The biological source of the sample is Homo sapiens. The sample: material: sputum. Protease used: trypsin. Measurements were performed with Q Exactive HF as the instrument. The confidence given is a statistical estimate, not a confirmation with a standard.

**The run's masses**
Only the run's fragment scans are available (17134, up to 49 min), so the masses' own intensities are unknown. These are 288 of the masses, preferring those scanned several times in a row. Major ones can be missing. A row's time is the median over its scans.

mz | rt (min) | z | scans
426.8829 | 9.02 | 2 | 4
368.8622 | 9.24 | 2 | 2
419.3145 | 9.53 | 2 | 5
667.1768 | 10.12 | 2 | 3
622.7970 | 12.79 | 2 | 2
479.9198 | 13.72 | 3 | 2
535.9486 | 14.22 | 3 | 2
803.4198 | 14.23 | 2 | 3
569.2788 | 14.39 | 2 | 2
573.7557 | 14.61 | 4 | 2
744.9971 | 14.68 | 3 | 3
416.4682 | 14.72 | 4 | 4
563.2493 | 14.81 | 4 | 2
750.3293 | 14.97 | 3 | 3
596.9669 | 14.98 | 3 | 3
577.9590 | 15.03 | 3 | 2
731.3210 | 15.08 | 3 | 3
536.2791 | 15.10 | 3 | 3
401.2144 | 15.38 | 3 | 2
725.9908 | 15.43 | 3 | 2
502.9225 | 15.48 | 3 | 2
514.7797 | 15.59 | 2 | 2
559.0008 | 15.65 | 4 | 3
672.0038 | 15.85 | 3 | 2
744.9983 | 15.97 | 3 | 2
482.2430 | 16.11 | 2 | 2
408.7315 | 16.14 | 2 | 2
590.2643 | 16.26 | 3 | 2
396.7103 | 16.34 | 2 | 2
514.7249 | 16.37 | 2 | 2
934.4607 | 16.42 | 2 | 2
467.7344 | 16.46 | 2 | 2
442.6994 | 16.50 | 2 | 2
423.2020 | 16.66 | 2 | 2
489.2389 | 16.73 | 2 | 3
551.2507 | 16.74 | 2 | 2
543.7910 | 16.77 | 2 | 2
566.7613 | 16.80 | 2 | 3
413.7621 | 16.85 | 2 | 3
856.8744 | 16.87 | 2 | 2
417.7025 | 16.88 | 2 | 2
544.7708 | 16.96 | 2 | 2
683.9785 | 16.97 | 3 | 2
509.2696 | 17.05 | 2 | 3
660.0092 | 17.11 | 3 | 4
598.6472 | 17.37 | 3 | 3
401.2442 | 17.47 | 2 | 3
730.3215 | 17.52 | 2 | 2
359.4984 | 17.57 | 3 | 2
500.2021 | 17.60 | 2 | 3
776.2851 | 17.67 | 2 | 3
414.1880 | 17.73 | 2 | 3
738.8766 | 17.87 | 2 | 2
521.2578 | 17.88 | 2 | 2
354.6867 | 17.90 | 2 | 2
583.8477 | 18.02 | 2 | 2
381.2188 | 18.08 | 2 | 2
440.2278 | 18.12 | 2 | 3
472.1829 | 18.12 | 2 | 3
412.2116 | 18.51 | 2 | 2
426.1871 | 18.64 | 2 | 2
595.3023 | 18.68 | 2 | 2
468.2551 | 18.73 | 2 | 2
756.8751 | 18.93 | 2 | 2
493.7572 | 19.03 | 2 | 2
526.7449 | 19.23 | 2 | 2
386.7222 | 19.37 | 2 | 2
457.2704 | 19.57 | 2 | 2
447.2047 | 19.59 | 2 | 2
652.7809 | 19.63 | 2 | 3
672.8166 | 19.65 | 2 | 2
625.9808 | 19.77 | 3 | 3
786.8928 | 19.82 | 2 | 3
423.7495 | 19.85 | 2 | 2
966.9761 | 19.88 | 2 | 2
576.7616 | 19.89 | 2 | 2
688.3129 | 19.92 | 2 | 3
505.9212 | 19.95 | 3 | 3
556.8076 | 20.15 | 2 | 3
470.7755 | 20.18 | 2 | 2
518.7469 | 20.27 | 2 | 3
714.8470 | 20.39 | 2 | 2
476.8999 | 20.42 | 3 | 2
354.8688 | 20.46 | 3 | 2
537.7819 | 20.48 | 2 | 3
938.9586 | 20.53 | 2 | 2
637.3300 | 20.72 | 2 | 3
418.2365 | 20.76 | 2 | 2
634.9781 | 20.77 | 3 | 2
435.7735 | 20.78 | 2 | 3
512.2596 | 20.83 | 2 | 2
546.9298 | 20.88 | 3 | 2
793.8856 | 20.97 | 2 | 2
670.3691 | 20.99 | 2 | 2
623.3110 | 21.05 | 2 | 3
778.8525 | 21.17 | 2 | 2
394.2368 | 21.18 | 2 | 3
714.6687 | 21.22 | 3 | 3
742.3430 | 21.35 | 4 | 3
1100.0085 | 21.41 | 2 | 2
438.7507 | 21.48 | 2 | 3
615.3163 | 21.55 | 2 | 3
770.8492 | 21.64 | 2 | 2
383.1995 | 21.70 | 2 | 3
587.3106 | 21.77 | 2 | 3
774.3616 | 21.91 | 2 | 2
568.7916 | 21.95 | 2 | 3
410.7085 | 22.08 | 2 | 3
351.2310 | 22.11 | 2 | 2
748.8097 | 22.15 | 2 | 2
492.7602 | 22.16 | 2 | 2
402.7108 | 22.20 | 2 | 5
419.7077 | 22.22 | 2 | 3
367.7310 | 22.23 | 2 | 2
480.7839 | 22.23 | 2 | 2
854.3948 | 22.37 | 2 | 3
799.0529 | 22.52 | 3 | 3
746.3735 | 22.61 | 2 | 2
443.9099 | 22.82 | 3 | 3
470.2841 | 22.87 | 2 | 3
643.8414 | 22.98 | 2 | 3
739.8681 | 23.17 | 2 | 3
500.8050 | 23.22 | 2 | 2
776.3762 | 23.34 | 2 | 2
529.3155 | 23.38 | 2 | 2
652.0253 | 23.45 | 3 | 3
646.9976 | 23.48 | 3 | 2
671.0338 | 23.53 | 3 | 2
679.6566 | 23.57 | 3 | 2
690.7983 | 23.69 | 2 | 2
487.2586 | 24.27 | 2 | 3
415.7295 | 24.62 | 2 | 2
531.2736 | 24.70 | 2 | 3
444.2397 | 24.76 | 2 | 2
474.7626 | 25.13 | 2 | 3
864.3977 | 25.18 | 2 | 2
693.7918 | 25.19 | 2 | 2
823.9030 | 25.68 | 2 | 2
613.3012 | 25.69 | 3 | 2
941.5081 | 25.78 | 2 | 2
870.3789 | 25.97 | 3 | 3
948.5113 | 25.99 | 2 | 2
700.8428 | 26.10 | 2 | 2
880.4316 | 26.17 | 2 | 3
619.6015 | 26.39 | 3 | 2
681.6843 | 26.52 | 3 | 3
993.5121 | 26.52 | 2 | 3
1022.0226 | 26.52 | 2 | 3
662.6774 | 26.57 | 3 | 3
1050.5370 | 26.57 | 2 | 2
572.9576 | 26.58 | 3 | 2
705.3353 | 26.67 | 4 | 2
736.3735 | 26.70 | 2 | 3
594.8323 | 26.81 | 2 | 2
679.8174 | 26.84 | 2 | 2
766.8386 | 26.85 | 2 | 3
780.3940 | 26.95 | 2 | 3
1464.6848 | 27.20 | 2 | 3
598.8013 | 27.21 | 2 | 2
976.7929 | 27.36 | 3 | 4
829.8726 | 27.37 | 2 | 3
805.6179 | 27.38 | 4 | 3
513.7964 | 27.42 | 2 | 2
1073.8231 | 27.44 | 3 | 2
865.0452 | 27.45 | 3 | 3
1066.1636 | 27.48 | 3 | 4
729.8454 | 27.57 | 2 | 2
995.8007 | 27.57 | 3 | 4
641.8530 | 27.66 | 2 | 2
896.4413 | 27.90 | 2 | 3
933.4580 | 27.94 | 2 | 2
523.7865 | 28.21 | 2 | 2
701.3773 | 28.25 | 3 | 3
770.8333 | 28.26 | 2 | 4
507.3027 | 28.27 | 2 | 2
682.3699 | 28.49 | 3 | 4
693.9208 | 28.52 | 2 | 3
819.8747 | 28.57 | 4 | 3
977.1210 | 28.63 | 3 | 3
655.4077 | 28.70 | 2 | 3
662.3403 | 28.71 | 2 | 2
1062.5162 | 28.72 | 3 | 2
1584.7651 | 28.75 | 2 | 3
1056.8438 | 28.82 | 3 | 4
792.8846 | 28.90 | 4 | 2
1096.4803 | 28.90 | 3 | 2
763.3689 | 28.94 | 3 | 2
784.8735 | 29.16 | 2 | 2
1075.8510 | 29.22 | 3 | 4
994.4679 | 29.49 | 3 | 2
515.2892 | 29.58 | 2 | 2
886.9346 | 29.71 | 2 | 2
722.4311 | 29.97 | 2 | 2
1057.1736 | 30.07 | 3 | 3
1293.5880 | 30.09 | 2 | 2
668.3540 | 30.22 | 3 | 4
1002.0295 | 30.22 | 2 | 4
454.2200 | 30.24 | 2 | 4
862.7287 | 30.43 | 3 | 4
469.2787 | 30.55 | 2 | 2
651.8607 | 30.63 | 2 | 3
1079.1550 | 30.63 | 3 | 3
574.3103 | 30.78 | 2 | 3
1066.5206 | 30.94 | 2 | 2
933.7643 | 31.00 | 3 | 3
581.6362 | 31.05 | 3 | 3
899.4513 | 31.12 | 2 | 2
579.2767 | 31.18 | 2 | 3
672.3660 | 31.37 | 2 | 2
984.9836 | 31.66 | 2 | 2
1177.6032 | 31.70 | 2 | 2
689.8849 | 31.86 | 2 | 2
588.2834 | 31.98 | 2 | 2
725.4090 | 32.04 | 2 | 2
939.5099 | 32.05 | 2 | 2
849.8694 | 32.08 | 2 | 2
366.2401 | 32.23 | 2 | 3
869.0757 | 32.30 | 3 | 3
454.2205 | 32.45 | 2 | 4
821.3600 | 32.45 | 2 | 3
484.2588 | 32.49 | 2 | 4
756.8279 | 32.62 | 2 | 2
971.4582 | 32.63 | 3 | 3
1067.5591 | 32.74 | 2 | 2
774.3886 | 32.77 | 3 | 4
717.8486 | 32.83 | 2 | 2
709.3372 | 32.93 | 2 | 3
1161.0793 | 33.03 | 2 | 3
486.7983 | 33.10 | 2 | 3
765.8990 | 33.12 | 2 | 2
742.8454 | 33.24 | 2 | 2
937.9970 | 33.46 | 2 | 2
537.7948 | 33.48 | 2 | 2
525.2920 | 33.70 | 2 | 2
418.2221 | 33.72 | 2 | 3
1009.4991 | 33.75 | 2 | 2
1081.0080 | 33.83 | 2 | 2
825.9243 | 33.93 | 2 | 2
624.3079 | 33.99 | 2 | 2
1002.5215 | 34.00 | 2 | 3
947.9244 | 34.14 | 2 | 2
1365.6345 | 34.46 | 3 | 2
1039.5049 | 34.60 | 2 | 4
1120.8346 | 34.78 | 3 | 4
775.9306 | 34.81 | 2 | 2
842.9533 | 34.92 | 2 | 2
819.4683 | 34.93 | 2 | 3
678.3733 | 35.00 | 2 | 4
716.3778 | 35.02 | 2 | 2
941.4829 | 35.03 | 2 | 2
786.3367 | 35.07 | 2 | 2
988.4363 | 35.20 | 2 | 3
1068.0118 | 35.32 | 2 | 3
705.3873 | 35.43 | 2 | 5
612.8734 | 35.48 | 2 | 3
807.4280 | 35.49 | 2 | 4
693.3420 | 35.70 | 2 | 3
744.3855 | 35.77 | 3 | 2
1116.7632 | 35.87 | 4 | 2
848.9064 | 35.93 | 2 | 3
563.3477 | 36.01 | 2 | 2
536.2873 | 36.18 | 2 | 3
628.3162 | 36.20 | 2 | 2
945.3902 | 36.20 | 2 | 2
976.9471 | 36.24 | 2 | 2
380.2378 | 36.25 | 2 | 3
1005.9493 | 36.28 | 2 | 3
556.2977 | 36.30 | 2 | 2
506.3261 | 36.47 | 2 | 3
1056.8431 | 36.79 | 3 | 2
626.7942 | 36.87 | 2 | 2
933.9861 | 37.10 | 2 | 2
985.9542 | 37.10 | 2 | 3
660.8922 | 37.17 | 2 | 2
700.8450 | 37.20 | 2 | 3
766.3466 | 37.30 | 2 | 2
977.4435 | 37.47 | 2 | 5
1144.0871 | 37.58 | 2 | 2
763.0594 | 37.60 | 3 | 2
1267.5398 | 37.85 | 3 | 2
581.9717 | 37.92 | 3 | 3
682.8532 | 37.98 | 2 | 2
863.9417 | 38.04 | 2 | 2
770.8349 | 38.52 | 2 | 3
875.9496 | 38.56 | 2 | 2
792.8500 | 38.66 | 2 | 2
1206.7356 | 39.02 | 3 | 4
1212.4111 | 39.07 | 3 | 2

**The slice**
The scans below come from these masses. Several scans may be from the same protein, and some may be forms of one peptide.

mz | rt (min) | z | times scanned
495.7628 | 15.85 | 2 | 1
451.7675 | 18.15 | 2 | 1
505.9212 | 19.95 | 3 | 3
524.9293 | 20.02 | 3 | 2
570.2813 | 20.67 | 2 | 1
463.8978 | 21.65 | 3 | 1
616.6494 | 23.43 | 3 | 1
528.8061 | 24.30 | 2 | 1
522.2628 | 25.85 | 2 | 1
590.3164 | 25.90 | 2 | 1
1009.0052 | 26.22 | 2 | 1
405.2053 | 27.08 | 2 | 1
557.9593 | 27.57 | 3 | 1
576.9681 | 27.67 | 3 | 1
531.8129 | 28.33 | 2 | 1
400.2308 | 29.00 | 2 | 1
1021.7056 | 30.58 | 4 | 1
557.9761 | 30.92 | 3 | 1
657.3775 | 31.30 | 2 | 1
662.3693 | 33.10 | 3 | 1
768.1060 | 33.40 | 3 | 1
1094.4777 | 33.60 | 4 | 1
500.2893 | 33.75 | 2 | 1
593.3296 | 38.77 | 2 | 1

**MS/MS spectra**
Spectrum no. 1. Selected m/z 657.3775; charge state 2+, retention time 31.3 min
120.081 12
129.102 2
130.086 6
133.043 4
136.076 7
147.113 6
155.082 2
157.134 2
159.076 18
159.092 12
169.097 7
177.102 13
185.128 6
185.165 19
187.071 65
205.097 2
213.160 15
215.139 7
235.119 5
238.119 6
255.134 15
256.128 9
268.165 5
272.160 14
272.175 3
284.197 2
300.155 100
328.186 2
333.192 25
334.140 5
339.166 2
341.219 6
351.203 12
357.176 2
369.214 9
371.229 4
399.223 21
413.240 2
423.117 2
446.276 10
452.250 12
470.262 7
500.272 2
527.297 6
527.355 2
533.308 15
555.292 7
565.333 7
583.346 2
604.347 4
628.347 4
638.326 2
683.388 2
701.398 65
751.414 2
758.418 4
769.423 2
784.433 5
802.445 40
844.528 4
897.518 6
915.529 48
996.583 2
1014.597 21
Possible peptides:
1) DALVLTPASLWK | 99%
Fragment annotation: 300.155 -> b3; 701.398 -> y6; 187.071 -> b2; 915.529 -> y8; 802.445 -> y7; 333.192 -> y2; 1014.597 -> y9; 399.223 -> b4; 185.165 -> int(LV-CO); 159.076 -> a2; 213.160 -> int(LV); 533.308 -> y4; 272.160 -> a3; 159.092 -> W immonium; 351.203 -> y6(2+); 446.276 -> y3; 369.214 -> int(PASL); 256.128 -> int(PAS); 555.292 -> int(PASLW); 215.139 -> int(LT); 169.097 -> int(PA); 147.113 -> y1; 130.086 -> y1-NH3; 238.119 -> int(PAS-H2O); 897.518 -> y8-H2O; 185.128 -> int(AL); 784.433 -> y7-H2O; 604.347 -> y5; 371.229 -> a4; 129.102 -> y1-H2O; 996.583 -> y9-H2O; 157.134 -> int(AL-CO); 683.388 -> y6-H2O; 357.176 -> int(TPAS); 284.197 -> int(ALV)

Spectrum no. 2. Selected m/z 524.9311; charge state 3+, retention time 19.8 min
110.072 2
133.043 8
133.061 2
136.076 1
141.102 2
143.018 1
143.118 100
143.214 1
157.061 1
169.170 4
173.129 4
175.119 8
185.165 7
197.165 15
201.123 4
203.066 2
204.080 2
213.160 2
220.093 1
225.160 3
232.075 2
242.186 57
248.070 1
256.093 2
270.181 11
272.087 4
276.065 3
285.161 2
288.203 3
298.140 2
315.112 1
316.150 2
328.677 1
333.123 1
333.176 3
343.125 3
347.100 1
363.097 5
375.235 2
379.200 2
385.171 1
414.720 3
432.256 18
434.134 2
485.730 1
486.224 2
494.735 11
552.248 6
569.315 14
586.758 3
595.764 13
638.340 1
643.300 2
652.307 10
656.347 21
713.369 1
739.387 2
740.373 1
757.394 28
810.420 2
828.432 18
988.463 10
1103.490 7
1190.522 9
Possible peptides:
1) [Carbamidomethyl]-LVLSDC[Carbamidomethyl]ATSHGSLR | 70%
Fragment annotation: 143.118 -> a1; 242.186 -> a2; 757.394 -> y7; 656.347 -> y6; 828.432 -> y8; 432.256 -> y4; 569.315 -> y5; 595.764 -> y11(2+); 494.735 -> y9(2+); 270.181 -> b2; 652.307 -> y12(2+); 988.463 -> y9; 1190.522 -> y11; 175.119 -> y1; 133.043 -> C(cam) immonium; 1103.490 -> y10; 185.165 -> int(VL-CO); 552.248 -> y10(2+); 363.097 -> int(SDC[Carbamidomethyl]); 201.123 -> int(LS); 173.129 -> int(LS-CO); 276.065 -> int(DC[Carbamidomethyl]); 288.203 -> y2; 414.720 -> y8(2+); 586.758 -> y11-H2O(2+); 375.235 -> y3; 285.161 -> y5(2+); 298.140 -> int(LSD-H2O); 486.224 -> y9-NH3(2+); 110.072 -> H immonium; 213.160 -> int(VL); 204.080 -> int(C[Carbamidomethyl]A-CO); 203.066 -> int(SD); 379.200 -> y7(2+); 434.134 -> int(SDC[Carbamidomethyl]A); 316.150 -> int(LSD); 232.075 -> int(C[Carbamidomethyl]A); 643.300 -> b12(2+); 739.387 -> y7-H2O; 810.420 -> y8-H2O; 485.730 -> y9-H2O(2+); 333.123 -> int(C[Carbamidomethyl]AT); 740.373 -> y7-NH3; 638.340 -> y6-H2O; 347.100 -> int(DC[Carbamidomethyl]A); 315.112 -> int(C[Carbamidomethyl]AT-H2O); 248.070 -> int(DC[Carbamidomethyl]-CO); 328.677 -> y6(2+)

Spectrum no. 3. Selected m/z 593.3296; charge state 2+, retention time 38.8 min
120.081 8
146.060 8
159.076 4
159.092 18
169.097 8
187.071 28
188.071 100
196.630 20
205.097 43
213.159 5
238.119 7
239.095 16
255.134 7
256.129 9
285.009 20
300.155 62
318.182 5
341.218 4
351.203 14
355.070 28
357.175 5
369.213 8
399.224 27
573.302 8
Compared with scan 1, the neutral mass is about 128.10 Da lighter. Shared peaks include scan 1's b2, b3 and b4. Moved by the same mass: scan 1's y2 to 205.097 (y1 here), y3 to 318.182 (y2 here), y6 to 573.302 (y5 here).
Possible peptides:
1) DALVLTPASLW | 99%
Fragment annotation: 300.155 -> b3; 205.097 -> y1; 187.071 -> b2; 399.224 -> b4; 159.092 -> W immonium; 256.129 -> int(PAS); 169.097 -> int(PA); 369.213 -> int(PASL); 573.302 -> y5; 238.119 -> int(PAS-H2O); 318.182 -> y2; 357.175 -> int(TPAS); 213.159 -> int(LV); 159.076 -> a2

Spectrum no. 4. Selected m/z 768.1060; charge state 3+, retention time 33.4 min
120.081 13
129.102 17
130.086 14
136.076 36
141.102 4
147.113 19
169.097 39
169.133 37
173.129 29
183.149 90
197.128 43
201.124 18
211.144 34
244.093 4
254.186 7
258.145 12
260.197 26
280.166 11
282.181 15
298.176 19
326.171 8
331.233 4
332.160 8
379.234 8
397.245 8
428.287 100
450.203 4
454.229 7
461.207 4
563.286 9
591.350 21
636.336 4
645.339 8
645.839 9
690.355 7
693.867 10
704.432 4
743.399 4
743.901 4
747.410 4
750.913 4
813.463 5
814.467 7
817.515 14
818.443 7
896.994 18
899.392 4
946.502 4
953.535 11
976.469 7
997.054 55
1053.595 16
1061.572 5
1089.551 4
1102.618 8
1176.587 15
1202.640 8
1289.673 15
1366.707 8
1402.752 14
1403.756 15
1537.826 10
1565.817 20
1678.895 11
Possible peptides:
1) VPISLSIDRLEFDLLYPAIK | 99%
Fragment annotation: 428.287 -> y4; 183.149 -> int(PI-CO); 997.054 -> y17(2+); 197.128 -> b2; 169.097 -> int(PA); 169.133 -> a2; 136.076 -> Y immonium; 211.144 -> int(PI); 173.129 -> int(IS-CO); 260.197 -> y2; 591.350 -> y5; 147.113 -> y1; 298.176 -> int(PIS); 201.124 -> int(IS); 896.994 -> y15(2+); 129.102 -> y1-H2O; 1053.595 -> y18(2+); 282.181 -> int(PAI); 130.086 -> y1-NH3; 817.515 -> y7; 120.081 -> F immonium; 280.166 -> int(PIS-H2O); 953.535 -> y16(2+); 332.160 -> int(YPA); 379.234 -> b4-H2O; 397.245 -> b4; 141.102 -> int(PA-CO); 743.901 -> b13(2+) isotope; 331.233 -> y3; 704.432 -> y6; 743.399 -> b13(2+)

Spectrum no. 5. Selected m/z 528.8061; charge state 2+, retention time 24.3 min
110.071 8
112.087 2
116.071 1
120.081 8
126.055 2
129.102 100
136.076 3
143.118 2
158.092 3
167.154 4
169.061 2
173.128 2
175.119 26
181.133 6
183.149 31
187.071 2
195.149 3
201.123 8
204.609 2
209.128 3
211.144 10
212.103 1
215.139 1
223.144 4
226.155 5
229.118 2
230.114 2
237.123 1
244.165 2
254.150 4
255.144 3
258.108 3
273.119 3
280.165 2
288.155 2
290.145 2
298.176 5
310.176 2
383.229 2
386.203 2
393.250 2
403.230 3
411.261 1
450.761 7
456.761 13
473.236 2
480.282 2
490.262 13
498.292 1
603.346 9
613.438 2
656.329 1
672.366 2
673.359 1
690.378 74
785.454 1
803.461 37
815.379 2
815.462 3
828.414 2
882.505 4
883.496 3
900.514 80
Possible peptides:
1) [Carbamidomethyl]-VPISLSIDR | 85%
Fragment annotation: 129.102 -> a1; 900.514 -> y8; 690.378 -> y6; 803.461 -> y7; 183.149 -> int(PI-CO); 175.119 -> y1; 490.262 -> y4; 211.144 -> int(PI); 603.346 -> y5; 201.123 -> int(IS); 450.761 -> y8(2+); 226.155 -> a2; 298.176 -> int(PIS); 254.150 -> b2; 273.119 -> y2-NH3; 883.496 -> y8-NH3; 158.092 -> y1-NH3; 403.230 -> y3; 672.366 -> y6-H2O; 288.155 -> int(SLS); 112.087 -> R-NH3 immonium; 290.145 -> y2; 280.165 -> int(PIS-H2O); 229.118 -> int(ID); 386.203 -> y3-NH3; 173.128 -> int(IS-CO); 473.236 -> y4-NH3; 498.292 -> int(PISLS); 785.454 -> y7-H2O; 237.123 -> y4-NH3(2+); 411.261 -> int(PISL)

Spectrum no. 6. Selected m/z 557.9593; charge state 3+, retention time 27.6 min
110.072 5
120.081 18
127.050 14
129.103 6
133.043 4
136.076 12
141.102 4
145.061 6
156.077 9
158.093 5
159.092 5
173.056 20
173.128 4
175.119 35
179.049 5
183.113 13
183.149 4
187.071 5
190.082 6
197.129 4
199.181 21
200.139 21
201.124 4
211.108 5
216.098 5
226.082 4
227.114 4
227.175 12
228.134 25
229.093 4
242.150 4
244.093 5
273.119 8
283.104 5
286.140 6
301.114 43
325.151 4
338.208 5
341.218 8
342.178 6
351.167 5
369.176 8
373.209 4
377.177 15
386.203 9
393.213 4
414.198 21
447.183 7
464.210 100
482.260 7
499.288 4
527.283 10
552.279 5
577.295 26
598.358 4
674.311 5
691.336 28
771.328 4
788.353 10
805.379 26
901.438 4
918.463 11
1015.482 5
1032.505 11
Possible peptides:
1) GDQLILNLNNISSDR | 99%
Fragment annotation: 464.210 -> y4; 301.114 -> b3; 175.119 -> y1; 691.336 -> y6; 805.379 -> y7; 577.295 -> y5; 228.134 -> int(LN); 414.198 -> b4; 200.139 -> int(LN-CO); 199.181 -> int(LI-CO); 173.056 -> b2; 377.177 -> y3; 183.113 -> int(IS-H2O); 227.175 -> int(LI); 918.463 -> y8; 1032.505 -> y9; 527.283 -> b5; 788.353 -> y7-NH3; 386.203 -> a4; 341.218 -> int(ILN); 273.119 -> a3; 447.183 -> y4-NH3; 342.178 -> int(NLN); 145.061 -> a2; 674.311 -> y6-NH3; 283.104 -> b3-H2O; 158.093 -> y1-NH3; 552.279 -> precursor-NH3(3+); 216.098 -> int(DQ-CO); 244.093 -> int(DQ); 1015.482 -> y9-NH3; 229.093 -> int(NN); 499.288 -> a5; 201.124 -> int(IS); 173.128 -> int(IS-CO); 242.150 -> int(QL); 901.438 -> y8-NH3

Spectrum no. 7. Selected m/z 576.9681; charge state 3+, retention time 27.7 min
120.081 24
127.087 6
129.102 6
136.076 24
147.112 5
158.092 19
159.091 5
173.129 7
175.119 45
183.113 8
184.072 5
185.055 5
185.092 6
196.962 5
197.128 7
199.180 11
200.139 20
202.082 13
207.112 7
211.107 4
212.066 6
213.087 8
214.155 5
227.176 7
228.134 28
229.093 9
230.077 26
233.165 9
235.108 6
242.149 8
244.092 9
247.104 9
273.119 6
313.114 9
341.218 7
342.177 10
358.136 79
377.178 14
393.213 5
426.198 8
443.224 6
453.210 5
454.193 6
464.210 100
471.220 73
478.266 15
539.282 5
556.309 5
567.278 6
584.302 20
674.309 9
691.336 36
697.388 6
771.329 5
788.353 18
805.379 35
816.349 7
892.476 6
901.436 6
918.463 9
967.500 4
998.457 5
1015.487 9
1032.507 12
Compared with scan 6, this peptide measures about 57.03 Da heavier. The peaks in common include scan 6's y1, y3, y4, y6, y7, y8 and y9. Shifted by that mass: scan 6's b2 to 230.077, b3 to 358.136, b4 to 471.220, b5 to 584.302.
Possible peptides:
1) [Carbamidomethyl]-GDQLILNLNNISSDR | 70%
Fragment annotation: 464.210 -> y4; 358.136 -> b3; 471.220 -> b4; 175.119 -> y1; 691.336 -> y6; 805.379 -> y7; 228.134 -> int(LN); 230.077 -> b2; 584.302 -> b5; 200.139 -> int(LN-CO); 158.092 -> y1-NH3; 788.353 -> y7-NH3; 377.178 -> y3; 202.082 -> a2; 1032.507 -> y9; 199.180 -> int(LI-CO); 342.177 -> int(NLN); 918.463 -> y8; 244.092 -> int(DQ); 1015.487 -> y9-NH3; 229.093 -> int(NN); 674.309 -> y6-NH3; 242.149 -> int(QL); 227.176 -> int(LI); 341.218 -> int(ILN); 567.278 -> b5-NH3; 212.066 -> b2-H2O; 697.388 -> b6; 273.119 -> y2-NH3; 443.224 -> a4; 901.436 -> y8-NH3; 454.193 -> b4-NH3; 214.155 -> int(QL-CO); 453.210 -> b4-H2O; 556.309 -> a5

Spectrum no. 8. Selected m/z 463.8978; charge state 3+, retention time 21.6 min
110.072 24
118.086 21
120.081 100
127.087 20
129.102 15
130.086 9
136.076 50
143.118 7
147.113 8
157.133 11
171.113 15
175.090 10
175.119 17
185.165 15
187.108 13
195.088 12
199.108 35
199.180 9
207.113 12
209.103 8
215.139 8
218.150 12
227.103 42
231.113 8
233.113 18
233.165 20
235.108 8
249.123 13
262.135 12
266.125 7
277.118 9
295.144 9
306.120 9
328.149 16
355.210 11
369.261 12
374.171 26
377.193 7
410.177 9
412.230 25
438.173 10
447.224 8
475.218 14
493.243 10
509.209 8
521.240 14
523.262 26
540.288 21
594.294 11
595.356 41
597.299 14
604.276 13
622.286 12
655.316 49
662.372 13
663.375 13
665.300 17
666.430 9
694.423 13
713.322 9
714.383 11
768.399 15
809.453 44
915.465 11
Possible peptides:
1) TPEFFIDQGHAK | 99%
Fragment annotation: 120.081 -> F immonium; 655.316 -> y6; 199.108 -> b2; 374.171 -> int(PEF); 523.262 -> y5-NH3; 412.230 -> y4; 110.072 -> H immonium; 540.288 -> y5; 328.149 -> b3; 768.399 -> y7; 129.102 -> y1-H2O; 171.113 -> a2; 475.218 -> b4; 521.240 -> int(PEFF); 604.276 -> b5-H2O; 262.135 -> y5-NH3(2+); 218.150 -> y2; 622.286 -> b5; 594.294 -> a5; 915.465 -> y8; 355.210 -> y3; 438.173 -> int(DQGH); 130.086 -> y1-NH3; 147.113 -> y1; 447.224 -> a4; 266.125 -> int(GHA)

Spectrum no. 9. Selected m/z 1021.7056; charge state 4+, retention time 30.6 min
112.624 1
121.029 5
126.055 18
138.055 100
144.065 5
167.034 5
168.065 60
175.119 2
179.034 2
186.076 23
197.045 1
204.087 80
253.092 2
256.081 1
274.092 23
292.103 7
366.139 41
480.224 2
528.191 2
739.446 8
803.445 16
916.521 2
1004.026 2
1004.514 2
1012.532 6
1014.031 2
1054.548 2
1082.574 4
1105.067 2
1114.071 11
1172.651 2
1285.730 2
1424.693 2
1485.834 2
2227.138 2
Possible peptides:
1) DHNATSILQQLPLLSAM[Oxidation]R, glycosylated (about 2060 Da of glycan, composition uncertain) | 90%
Fragment annotation: 138.055 -> HexNAc fragment oxonium; 204.087 -> HexNAc oxonium; 168.065 -> HexNAc-2H2O oxonium; 366.139 -> HexHexNAc oxonium; 186.076 -> HexNAc-H2O oxonium; 274.092 -> NeuAc-H2O oxonium; 803.445 -> y7; 1114.071 -> Y1(2+); 739.446 -> y7-CH4SO; 292.103 -> NeuAc oxonium; 1012.532 -> Y0(2+); 144.065 -> HexNAc fragment oxonium; 1172.651 -> y10; 1285.730 -> y11; 528.191 -> Hex2HexNAc oxonium; 480.224 -> y4; 916.521 -> y8; 2227.138 -> Y1; 253.092 -> b2; 1485.834 -> y13; 175.119 -> y1

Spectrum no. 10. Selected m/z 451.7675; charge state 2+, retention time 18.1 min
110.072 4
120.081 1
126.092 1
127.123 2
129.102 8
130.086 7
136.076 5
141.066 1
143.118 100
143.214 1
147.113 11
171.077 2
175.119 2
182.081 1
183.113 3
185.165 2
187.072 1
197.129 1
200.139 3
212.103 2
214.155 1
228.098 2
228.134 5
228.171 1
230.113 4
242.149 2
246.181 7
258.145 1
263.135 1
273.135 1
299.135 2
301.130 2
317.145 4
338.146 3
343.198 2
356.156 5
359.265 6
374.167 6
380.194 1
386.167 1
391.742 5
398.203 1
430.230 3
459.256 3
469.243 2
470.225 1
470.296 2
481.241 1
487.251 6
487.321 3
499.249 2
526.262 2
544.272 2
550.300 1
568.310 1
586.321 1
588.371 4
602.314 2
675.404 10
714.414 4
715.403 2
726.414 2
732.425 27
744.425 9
Possible peptides:
1) [Carbamidomethyl]-LGSTQIVK | 85%
Fragment annotation: 143.118 -> a1; 732.425 -> y7; 147.113 -> y1; 675.404 -> y6; 129.102 -> y1-H2O; 130.086 -> y1-NH3; 246.181 -> y2; 359.265 -> y3; 374.167 -> int(GSTQ); 228.134 -> b2; 588.371 -> y5; 230.113 -> int(TQ); 317.145 -> int(STQ); 714.414 -> y7-H2O; 430.230 -> int(STQI); 200.139 -> a2; 487.321 -> y4; 212.103 -> int(TQ-H2O); 715.403 -> y7-NH3; 343.198 -> int(TQI); 242.149 -> int(QI); 299.135 -> int(STQ-H2O); 544.272 -> b5; 470.296 -> y4-NH3; 526.262 -> b5-H2O; 398.203 -> b4-H2O; 228.171 -> y2-H2O; 214.155 -> int(QI-CO)

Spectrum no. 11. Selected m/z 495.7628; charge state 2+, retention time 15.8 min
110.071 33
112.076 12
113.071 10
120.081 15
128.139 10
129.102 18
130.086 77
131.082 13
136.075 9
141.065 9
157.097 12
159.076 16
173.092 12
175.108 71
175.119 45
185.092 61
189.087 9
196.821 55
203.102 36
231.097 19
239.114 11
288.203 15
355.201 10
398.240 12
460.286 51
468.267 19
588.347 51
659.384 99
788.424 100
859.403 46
Possible peptides:
1) TTEAQATIR | 99%
Fragment annotation: 788.424 -> y7; 659.384 -> y6; 175.108 -> a2; 185.092 -> b2-H2O; 588.347 -> y5; 460.286 -> y4; 175.119 -> y1; 203.102 -> b2; 231.097 -> int(TE); 288.203 -> y2; 173.092 -> int(AT)

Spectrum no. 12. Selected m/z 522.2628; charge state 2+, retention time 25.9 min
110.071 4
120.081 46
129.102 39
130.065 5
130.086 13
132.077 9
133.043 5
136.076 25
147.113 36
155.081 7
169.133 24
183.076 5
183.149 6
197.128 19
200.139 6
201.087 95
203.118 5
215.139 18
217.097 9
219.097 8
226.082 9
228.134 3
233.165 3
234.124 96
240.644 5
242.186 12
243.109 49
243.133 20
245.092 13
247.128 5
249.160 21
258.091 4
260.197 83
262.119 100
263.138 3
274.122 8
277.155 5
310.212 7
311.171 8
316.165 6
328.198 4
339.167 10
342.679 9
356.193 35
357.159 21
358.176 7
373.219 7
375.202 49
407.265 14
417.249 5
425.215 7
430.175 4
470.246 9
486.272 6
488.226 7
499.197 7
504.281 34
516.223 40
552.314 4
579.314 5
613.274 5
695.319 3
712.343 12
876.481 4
Possible peptides:
1) NQLC[Carbamidomethyl]PVIEA | 99%
Fragment annotation: 201.087 -> y2-H2O; 243.109 -> b2; 516.223 -> b4; 356.193 -> b3; 357.159 -> int(C[Carbamidomethyl]PV); 712.343 -> b6; 339.167 -> b3-NH3; 470.246 -> int(LC[Carbamidomethyl]PV); 226.082 -> b2-NH3; 219.097 -> y2; 488.226 -> a4; 310.212 -> int(PVI); 499.197 -> b4-NH3; 613.274 -> b5; 133.043 -> C(cam) immonium; 328.198 -> a3; 695.319 -> b6-NH3

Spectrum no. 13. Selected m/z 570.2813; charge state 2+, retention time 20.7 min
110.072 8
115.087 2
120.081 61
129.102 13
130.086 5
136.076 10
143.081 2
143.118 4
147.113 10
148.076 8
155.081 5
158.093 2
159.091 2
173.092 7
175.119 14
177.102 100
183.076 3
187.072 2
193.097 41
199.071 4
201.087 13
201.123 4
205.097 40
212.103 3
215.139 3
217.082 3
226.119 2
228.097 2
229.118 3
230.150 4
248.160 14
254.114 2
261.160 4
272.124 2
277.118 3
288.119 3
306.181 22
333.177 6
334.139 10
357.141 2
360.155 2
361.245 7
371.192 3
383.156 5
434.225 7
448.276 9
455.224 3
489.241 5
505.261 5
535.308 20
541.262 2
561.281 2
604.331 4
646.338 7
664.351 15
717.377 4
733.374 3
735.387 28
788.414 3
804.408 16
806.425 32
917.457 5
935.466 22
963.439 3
Possible peptides:
1) GFEAAESSLTK | 99%
Fragment annotation: 177.102 -> a2; 120.081 -> F immonium; 205.097 -> b2; 806.425 -> y8; 735.387 -> y7; 935.466 -> y9; 535.308 -> y5; 664.351 -> y6; 248.160 -> y2; 201.087 -> int(EA); 129.102 -> y1-H2O; 147.113 -> y1; 334.139 -> b3; 448.276 -> y4; 173.092 -> int(EA-CO); 646.338 -> y6-H2O; 361.245 -> y3; 130.086 -> y1-NH3; 917.457 -> y9-H2O; 201.123 -> int(SL); 230.150 -> y2-H2O; 717.377 -> y7-H2O; 199.071 -> int(ES-H2O); 288.119 -> int(AES); 788.414 -> y8-H2O; 217.082 -> int(ES); 183.076 -> int(EA-H2O); 277.118 -> int(FE); 215.139 -> int(LT); 115.087 -> int(AA-CO); 254.114 -> int(EAA-H2O); 272.124 -> int(EAA); 561.281 -> precursor-H2O(2+); 143.081 -> int(AA)

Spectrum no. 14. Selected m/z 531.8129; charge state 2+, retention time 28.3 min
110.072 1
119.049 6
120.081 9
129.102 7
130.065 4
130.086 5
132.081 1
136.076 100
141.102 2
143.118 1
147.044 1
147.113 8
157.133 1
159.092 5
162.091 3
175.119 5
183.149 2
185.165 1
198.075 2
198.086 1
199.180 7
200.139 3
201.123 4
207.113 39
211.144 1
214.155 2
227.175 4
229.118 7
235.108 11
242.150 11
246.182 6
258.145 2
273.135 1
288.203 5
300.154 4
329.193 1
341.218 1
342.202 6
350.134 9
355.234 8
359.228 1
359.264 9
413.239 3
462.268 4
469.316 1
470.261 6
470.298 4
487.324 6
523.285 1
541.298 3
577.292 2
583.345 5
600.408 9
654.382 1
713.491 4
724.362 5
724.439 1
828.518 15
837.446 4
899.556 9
Possible peptides:
1) YADLLQLVK | 99%
Fragment annotation: 136.076 -> Y immonium; 207.113 -> a2; 828.518 -> y7; 235.108 -> b2; 242.150 -> int(LQ); 359.264 -> y3; 350.134 -> b3; 899.556 -> y8; 600.408 -> y5; 147.113 -> y1; 355.234 -> int(LLQ); 129.102 -> y1-H2O; 229.118 -> int(DL); 199.180 -> int(LL-CO); 342.202 -> int(DLL); 487.324 -> y4; 246.182 -> y2; 470.261 -> int(DLLQ); 130.086 -> y1-NH3; 300.154 -> int(ADL); 201.123 -> int(DL-CO); 227.175 -> int(LL); 470.298 -> y4-NH3; 713.491 -> y6; 413.239 -> int(ADLL); 214.155 -> int(LQ-CO); 341.218 -> int(QLV); 469.316 -> y4-H2O

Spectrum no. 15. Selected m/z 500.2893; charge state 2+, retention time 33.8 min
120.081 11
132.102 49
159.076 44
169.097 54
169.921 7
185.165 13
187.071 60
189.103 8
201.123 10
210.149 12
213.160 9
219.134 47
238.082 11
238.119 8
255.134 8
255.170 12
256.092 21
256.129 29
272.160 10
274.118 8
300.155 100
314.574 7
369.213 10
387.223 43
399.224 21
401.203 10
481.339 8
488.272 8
Compared with scan 3, this peptide measures about 186.08 Da lighter. The peaks in common include that scan's b2, b3 and b4. Moved by the same mass: that scan's y2 to 132.102 (y1 here), y5 to 387.223 (y4 here).
Possible peptides:
1) DALVLTPASL | 99%
Fragment annotation: 300.155 -> b3; 187.071 -> b2; 169.097 -> int(PA); 132.102 -> y1; 219.134 -> y2; 159.076 -> a2; 387.223 -> y4; 256.129 -> int(PAS); 399.224 -> b4; 185.165 -> int(LV-CO); 369.213 -> y4-H2O; 272.160 -> a3; 201.123 -> y2-H2O; 213.160 -> int(LV); 488.272 -> y5; 238.119 -> int(PAS-H2O)

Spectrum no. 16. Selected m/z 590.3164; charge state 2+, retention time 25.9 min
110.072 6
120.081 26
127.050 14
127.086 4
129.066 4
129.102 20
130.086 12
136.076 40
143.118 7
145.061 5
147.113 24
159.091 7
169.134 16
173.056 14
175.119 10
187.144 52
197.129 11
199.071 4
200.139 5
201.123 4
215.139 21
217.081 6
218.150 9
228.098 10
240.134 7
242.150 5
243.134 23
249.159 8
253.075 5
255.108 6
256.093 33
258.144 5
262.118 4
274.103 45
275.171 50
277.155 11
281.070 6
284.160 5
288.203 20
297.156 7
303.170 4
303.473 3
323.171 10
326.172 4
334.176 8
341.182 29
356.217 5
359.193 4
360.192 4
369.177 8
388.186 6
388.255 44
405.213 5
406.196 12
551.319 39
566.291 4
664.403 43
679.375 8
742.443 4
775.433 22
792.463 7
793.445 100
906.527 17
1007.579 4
Possible peptides:
1) GDTIQ[Deamidated]LYLGAK | 99%
Fragment annotation: 793.445 -> y7; 187.144 -> int(TI-CO); 275.171 -> y3; 274.103 -> b3; 388.255 -> y4; 664.403 -> y6; 136.076 -> Y immonium; 551.319 -> y5; 256.093 -> b3-H2O; 147.113 -> y1; 243.134 -> int(IQ[Deamidated]); 215.139 -> int(TI); 129.102 -> y1-H2O; 906.527 -> y8; 173.056 -> b2; 130.086 -> y1-NH3; 406.196 -> int(Q[Deamidated]LY); 277.155 -> int(LY); 197.129 -> int(TI-H2O); 218.150 -> y2; 249.159 -> int(LY-CO); 369.177 -> b4-H2O; 334.176 -> int(YLG); 217.081 -> int(DT); 200.139 -> y2-H2O; 242.150 -> int(LGA); 405.213 -> int(YLGA); 258.144 -> y3-NH3; 145.061 -> a2; 356.217 -> int(IQ[Deamidated]L); 129.066 -> int(GA); 199.071 -> int(DT-H2O); 1007.579 -> y9; 201.123 -> y2-NH3

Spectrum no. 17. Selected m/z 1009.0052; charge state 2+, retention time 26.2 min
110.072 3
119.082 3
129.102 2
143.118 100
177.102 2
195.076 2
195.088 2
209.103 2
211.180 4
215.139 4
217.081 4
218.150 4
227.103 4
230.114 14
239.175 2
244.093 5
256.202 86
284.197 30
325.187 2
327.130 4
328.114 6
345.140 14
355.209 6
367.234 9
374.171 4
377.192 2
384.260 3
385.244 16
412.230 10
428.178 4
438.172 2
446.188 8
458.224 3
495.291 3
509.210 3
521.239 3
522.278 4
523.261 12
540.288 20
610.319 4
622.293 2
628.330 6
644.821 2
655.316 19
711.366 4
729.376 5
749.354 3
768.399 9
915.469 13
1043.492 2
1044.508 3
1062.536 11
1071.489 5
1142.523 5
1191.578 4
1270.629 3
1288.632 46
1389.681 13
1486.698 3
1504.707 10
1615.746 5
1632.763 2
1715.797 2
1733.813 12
Against scan 8, this peptide measures about 627.32 Da heavier. Recurring here: scan 8's y2, y3, y4, y5, y6, y7 and y8.
Possible peptides:
1) [Carbamidomethyl]-ILTQDTPEFFIDQGHAK | 70%
Fragment annotation: 143.118 -> a1; 256.202 -> a2; 1288.632 -> y11; 284.197 -> b2; 540.288 -> y5; 655.316 -> y6; 385.244 -> b3; 345.140 -> int(TQD); 230.114 -> int(TQ); 1389.681 -> y12; 915.469 -> y8; 1733.813 -> y15; 523.261 -> y5-NH3; 1062.536 -> y9; 1504.707 -> y13; 412.230 -> y4; 367.234 -> b3-H2O; 768.399 -> y7; 446.188 -> int(TQDT); 355.209 -> y3; 628.330 -> b5; 1615.746 -> y14-NH3; 244.093 -> int(QD); 729.376 -> b6; 217.081 -> int(DT); 610.319 -> b5-H2O; 327.130 -> int(TQD-H2O); 215.139 -> int(LT); 1191.578 -> y10; 711.366 -> b6-H2O; 374.171 -> int(PEF); 218.150 -> y2; 227.103 -> int(PE); 110.072 -> H immonium; 1270.629 -> y11-H2O; 495.291 -> b4-H2O; 458.224 -> int(LTQD); 1486.698 -> y13-H2O; 521.239 -> int(PEFF); 749.354 -> int(PEFFID); 209.103 -> int(HA); 644.821 -> y11(2+); 195.088 -> int(GH); 1632.763 -> y14; 438.172 -> int(DQGH); 129.102 -> y1-H2O; 1715.797 -> y15-H2O

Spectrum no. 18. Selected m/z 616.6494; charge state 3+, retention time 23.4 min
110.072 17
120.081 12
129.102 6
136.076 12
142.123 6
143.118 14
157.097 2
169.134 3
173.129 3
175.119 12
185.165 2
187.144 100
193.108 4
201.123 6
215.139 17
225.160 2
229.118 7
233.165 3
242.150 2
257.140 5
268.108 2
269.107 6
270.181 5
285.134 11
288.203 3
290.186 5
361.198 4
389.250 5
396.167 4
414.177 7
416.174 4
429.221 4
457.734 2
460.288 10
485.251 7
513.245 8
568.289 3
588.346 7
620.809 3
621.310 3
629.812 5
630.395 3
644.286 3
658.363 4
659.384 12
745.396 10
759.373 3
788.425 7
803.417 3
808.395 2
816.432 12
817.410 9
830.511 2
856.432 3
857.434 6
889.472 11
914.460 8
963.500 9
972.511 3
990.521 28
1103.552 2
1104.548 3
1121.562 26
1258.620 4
Compared with scan 11, this peptide measures about 857.42 Da heavier. The peaks in common include that scan's y1, y2, y4, y5, y6 and y7.
Possible peptides:
1) TIVEFHMTTEAQATIR | 99%
Fragment annotation: 187.144 -> a2; 990.521 -> y9; 1121.562 -> y10; 215.139 -> b2; 110.072 -> H immonium; 659.384 -> y6; 120.081 -> F immonium; 175.119 -> y1; 889.472 -> y8; 285.134 -> int(FH); 460.288 -> y4; 817.410 -> y14(2+); 513.245 -> int(VEFH); 229.118 -> int(VE); 588.346 -> y5; 788.425 -> y7; 414.177 -> int(EFH); 269.107 -> int(HM); 201.123 -> int(VE-CO); 629.812 -> y11(2+); 257.140 -> int(FH-CO); 389.250 -> y3; 1258.620 -> y11; 416.174 -> int(FHM); 396.167 -> int(EFH-H2O); 621.310 -> y11-H2O(2+) isotope; 288.203 -> y2; 620.809 -> y11-H2O(2+); 972.511 -> y9-H2O; 808.395 -> y14-H2O(2+); 1103.552 -> y10-H2O

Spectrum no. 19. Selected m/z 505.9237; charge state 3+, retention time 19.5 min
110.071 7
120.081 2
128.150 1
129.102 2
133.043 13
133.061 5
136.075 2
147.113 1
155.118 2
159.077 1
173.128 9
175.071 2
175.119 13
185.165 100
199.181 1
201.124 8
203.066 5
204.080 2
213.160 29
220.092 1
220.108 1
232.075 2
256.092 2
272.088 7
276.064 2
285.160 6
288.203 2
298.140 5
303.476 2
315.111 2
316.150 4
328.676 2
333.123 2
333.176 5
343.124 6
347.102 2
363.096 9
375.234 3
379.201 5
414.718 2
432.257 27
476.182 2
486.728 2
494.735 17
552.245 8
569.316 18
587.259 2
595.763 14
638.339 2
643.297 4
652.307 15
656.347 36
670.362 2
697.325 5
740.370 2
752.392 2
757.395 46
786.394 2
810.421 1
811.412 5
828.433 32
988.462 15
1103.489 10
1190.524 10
Possible peptides:
1) LVLSDC[Carbamidomethyl]ATSHGSLR | 99%
Fragment annotation: 185.165 -> a2; 757.395 -> y7; 656.347 -> y6; 828.433 -> y8; 213.160 -> b2; 432.257 -> y4; 569.316 -> y5; 494.735 -> y9(2+); 988.462 -> y9; 652.307 -> y12(2+); 595.763 -> y11(2+); 133.043 -> C(cam) immonium; 175.119 -> y1; 1190.524 -> y11; 1103.489 -> y10; 173.128 -> int(LS-CO); 363.096 -> int(SDC[Carbamidomethyl]); 552.245 -> y10(2+); 201.124 -> int(LS); 110.071 -> H immonium; 285.160 -> y5(2+); 298.140 -> int(LSD-H2O); 379.201 -> y7(2+); 203.066 -> int(SD); 811.412 -> y8-NH3; 643.297 -> y12-H2O(2+); 316.150 -> int(LSD); 375.234 -> y3; 232.075 -> int(C[Carbamidomethyl]A); 204.080 -> int(C[Carbamidomethyl]A-CO); 740.370 -> y7-NH3; 347.102 -> int(DC[Carbamidomethyl]A); 414.718 -> y8(2+); 333.123 -> int(C[Carbamidomethyl]AT); 315.111 -> int(C[Carbamidomethyl]AT-H2O); 476.182 -> int(LSDC[Carbamidomethyl]); 328.676 -> y6(2+); 175.071 -> int(SD-CO); 638.339 -> y6-H2O; 288.203 -> y2; 276.064 -> int(DC[Carbamidomethyl]); 810.421 -> y8-H2O

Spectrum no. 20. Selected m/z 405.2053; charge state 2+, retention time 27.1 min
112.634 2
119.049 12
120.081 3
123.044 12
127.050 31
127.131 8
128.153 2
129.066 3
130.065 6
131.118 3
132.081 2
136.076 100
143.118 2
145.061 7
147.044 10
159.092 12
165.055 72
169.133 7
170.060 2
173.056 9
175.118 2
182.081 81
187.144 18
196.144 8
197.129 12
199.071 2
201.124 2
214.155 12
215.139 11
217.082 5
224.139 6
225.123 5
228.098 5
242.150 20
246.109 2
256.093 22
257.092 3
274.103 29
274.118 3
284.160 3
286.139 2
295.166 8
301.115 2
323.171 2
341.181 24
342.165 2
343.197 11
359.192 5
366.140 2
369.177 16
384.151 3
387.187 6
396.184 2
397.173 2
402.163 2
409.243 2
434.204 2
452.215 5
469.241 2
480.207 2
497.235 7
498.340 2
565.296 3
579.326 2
Possible peptides:
1) GDTIQLY | 95%
Fragment annotation: 136.076 -> Y immonium; 182.081 -> y1; 274.103 -> b3; 256.093 -> b3-H2O; 242.150 -> int(IQ); 187.144 -> int(TI-CO); 369.177 -> b4-H2O; 214.155 -> int(IQ-CO); 197.129 -> int(TI-H2O); 215.139 -> int(TI); 343.197 -> int(TIQ); 173.056 -> b2; 295.166 -> y2; 145.061 -> a2; 497.235 -> b5-H2O; 387.187 -> b4; 217.082 -> int(DT); 359.192 -> a4; 246.109 -> a3; 199.071 -> int(DT-H2O)

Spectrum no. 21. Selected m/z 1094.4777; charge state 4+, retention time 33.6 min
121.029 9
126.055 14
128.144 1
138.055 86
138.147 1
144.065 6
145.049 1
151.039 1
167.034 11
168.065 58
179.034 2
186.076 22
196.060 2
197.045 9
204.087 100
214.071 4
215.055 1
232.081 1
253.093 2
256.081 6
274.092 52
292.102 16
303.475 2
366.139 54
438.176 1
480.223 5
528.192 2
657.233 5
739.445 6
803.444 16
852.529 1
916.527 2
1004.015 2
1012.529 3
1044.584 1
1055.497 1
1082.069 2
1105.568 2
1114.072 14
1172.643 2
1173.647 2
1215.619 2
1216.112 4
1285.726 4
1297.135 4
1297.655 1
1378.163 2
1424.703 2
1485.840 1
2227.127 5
Possible peptides:
1) DHNATSILQQLPLLSAM[Oxidation]R, glycosylated (about 2351 Da of glycan, composition uncertain) | 90%
Fragment annotation: 204.087 -> HexNAc oxonium; 138.055 -> HexNAc fragment oxonium; 168.065 -> HexNAc-2H2O oxonium; 366.139 -> HexHexNAc oxonium; 186.076 -> HexNAc-H2O oxonium; 803.444 -> y7; 1114.072 -> Y1(2+); 739.445 -> y7-CH4SO; 144.065 -> HexNAc fragment oxonium; 2227.127 -> Y1; 480.223 -> y4; 1216.112 -> Y2(2+) isotope; 1285.726 -> y11; 1012.529 -> Y0(2+); 1215.619 -> Y2(2+); 916.527 -> y8; 253.093 -> b2; 528.192 -> Hex2HexNAc oxonium; 1173.647 -> y10 isotope; 1172.643 -> y10; 1044.584 -> y9; 1485.840 -> y13; 438.176 -> b4; 852.529 -> y8-CH4SO

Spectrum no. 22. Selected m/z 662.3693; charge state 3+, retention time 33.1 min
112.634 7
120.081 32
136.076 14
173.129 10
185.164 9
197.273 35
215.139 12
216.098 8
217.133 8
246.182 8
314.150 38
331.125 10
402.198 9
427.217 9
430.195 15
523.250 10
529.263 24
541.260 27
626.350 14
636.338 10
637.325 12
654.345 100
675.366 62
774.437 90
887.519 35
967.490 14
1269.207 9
Possible peptides:
1) PTLDNIPFSLIVSQDVVK | 90%
Fragment annotation: 654.345 -> b6; 774.437 -> y7; 675.366 -> y6; 887.519 -> y8; 120.081 -> F immonium; 541.260 -> b5; 430.195 -> int(VSQD); 967.490 -> b9-H2O; 626.350 -> a6; 215.139 -> int(TL); 637.325 -> b6-NH3; 523.250 -> b5-H2O; 636.338 -> b6-H2O; 173.129 -> y3(2+); 331.125 -> int(SQD); 427.217 -> b4; 216.098 -> int(SQ); 246.182 -> y2

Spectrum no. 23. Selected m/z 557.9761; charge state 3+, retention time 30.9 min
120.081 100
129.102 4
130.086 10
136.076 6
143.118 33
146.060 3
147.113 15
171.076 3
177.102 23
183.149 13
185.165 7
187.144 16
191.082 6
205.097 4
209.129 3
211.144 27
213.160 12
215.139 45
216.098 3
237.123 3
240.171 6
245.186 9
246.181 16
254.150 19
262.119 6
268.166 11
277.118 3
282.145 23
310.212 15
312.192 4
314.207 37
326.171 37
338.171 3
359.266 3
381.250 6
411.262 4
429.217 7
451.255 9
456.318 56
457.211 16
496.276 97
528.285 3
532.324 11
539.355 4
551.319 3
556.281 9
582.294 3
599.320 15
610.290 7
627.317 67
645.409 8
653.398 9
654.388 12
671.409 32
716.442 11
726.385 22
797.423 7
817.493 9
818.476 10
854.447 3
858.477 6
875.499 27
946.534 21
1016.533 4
Possible peptides:
1) [Carbamidomethyl]-IPLDMVAGFNTPLVK | 75%
Fragment annotation: 120.081 -> F immonium; 496.276 -> b4; 627.317 -> b5; 456.318 -> y4; 326.171 -> int(PLD); 143.118 -> a1; 671.409 -> y6; 875.499 -> y8; 211.144 -> int(PL); 177.102 -> int(GF-CO); 726.385 -> b6; 946.534 -> y9; 246.181 -> y2; 457.211 -> int(PLDM); 147.113 -> y1; 310.212 -> int(PLV); 599.320 -> a5; 183.149 -> int(PL-CO); 213.160 -> int(LV); 654.388 -> y6-NH3; 268.166 -> b2; 818.476 -> y7; 130.086 -> y1-NH3; 556.281 -> int(PLDMV); 653.398 -> y6-H2O; 185.165 -> int(LV-CO); 797.423 -> b7; 858.477 -> y8-NH3; 381.250 -> b3; 240.171 -> a2; 262.119 -> int(FN); 539.355 -> y5-H2O; 129.102 -> y1-H2O; 205.097 -> int(GF); 411.262 -> int(TPLV); 312.192 -> int(TPL); 359.266 -> y3; 854.447 -> b8; 216.098 -> int(NT)

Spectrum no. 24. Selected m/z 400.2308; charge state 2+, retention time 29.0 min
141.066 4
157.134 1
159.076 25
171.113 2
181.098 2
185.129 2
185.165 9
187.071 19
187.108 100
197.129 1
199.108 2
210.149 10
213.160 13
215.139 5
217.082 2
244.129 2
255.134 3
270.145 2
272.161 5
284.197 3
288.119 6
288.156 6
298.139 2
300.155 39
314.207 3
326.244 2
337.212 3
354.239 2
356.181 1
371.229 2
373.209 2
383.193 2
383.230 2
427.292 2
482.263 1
Against scan 15, the neutral mass is about 200.12 Da lighter. Recurring here: that scan's b2 and b3. Shifted by that mass: scan 15's y4 to 187.108 (y2 here), y5 to 288.156 (y3 here).
Possible peptides:
1) DALVLTPA | 90%
Fragment annotation: 187.108 -> y2; 300.155 -> b3; 159.076 -> a2; 187.071 -> b2; 213.160 -> int(LV); 185.165 -> int(LV-CO); 288.156 -> y3; 215.139 -> int(LT); 272.161 -> a3; 314.207 -> int(VLT); 284.197 -> int(ALV); 427.292 -> int(LVLT); 171.113 -> int(TP-CO); 383.230 -> y4-H2O; 199.108 -> int(TP); 270.145 -> y3-H2O; 185.129 -> int(AL); 326.244 -> int(LVL); 181.098 -> int(TP-H2O); 157.134 -> int(AL-CO); 197.129 -> int(LT-H2O)

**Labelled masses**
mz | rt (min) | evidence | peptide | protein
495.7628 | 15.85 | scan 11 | TTEAQATIR | BPIFB1
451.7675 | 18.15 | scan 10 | [Carbamidomethyl]-LGSTQIVK | BPIFB1
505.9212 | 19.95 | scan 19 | LVLSDC[Carbamidomethyl]ATSHGSLR | BPIFB1
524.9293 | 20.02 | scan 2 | [Carbamidomethyl]-LVLSDC[Carbamidomethyl]ATSHGSLR (uncertain) | BPIFB1, if the peptide is right
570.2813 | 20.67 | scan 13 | GFEAAESSLTK | BPIFB1
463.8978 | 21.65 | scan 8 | TPEFFIDQGHAK | BPIFB1
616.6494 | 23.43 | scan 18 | TIVEFHMTTEAQATIR | BPIFB1
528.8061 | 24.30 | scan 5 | [Carbamidomethyl]-VPISLSIDR | BPIFB1
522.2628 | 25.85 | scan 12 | NQLC[Carbamidomethyl]PVIEA | BPIFB1
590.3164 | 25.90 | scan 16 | GDTIQ[Deamidated]LYLGAK | BPIFB1
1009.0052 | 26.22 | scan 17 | [Carbamidomethyl]-ILTQDTPEFFIDQGHAK (uncertain) | BPIFB1, if the peptide is right
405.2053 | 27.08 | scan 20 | GDTIQLY | BPIFB1
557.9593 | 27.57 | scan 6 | GDQLILNLNNISSDR | BPIFB1
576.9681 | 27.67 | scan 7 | [Carbamidomethyl]-GDQLILNLNNISSDR (uncertain) | BPIFB1, if the peptide is right
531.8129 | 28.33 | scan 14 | YADLLQLVK | BPIFB1
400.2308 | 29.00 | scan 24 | DALVLTPA | BPIFB1
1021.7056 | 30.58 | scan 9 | DHNATSILQQLPLLSAM[Oxidation]R with an N-glycan of about 2060 Da, composition not settled | BPIFB1
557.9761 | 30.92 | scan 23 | [Carbamidomethyl]-IPLDMVAGFNTPLVK (uncertain) | BPIFB1, if the peptide is right
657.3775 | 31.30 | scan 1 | DALVLTPASLWK | BPIFB1
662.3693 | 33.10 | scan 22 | PTLDNIPFSLIVSQDVVK | BPIFB1
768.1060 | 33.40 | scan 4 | VPISLSIDRLEFDLLYPAIK | BPIFB1
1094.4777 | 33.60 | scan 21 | DHNATSILQQLPLLSAM[Oxidation]R carrying about 2351 Da of N-glycan of unsettled composition | BPIFB1
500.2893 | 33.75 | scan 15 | DALVLTPASL | BPIFB1
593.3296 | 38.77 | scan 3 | DALVLTPASLW | BPIFB1

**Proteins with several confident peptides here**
- Scans 1, 3, 4, 5, 6, 8, 9, 10, 11, 12, 13, 14, 15, 16, 18, 19, 20, 21, 22 and 24: 19 peptides of BPI fold-containing family B member 1 (BPIFB1, Q8TDL5). These scans cover residues 46-63, 127-142, 153-166, 198-206, 212-251, 273-290, 332-339, 345-356, 392-406 and 455-477 of its 484 residues. Scans 2, 7, 17 and 23 may belong here too.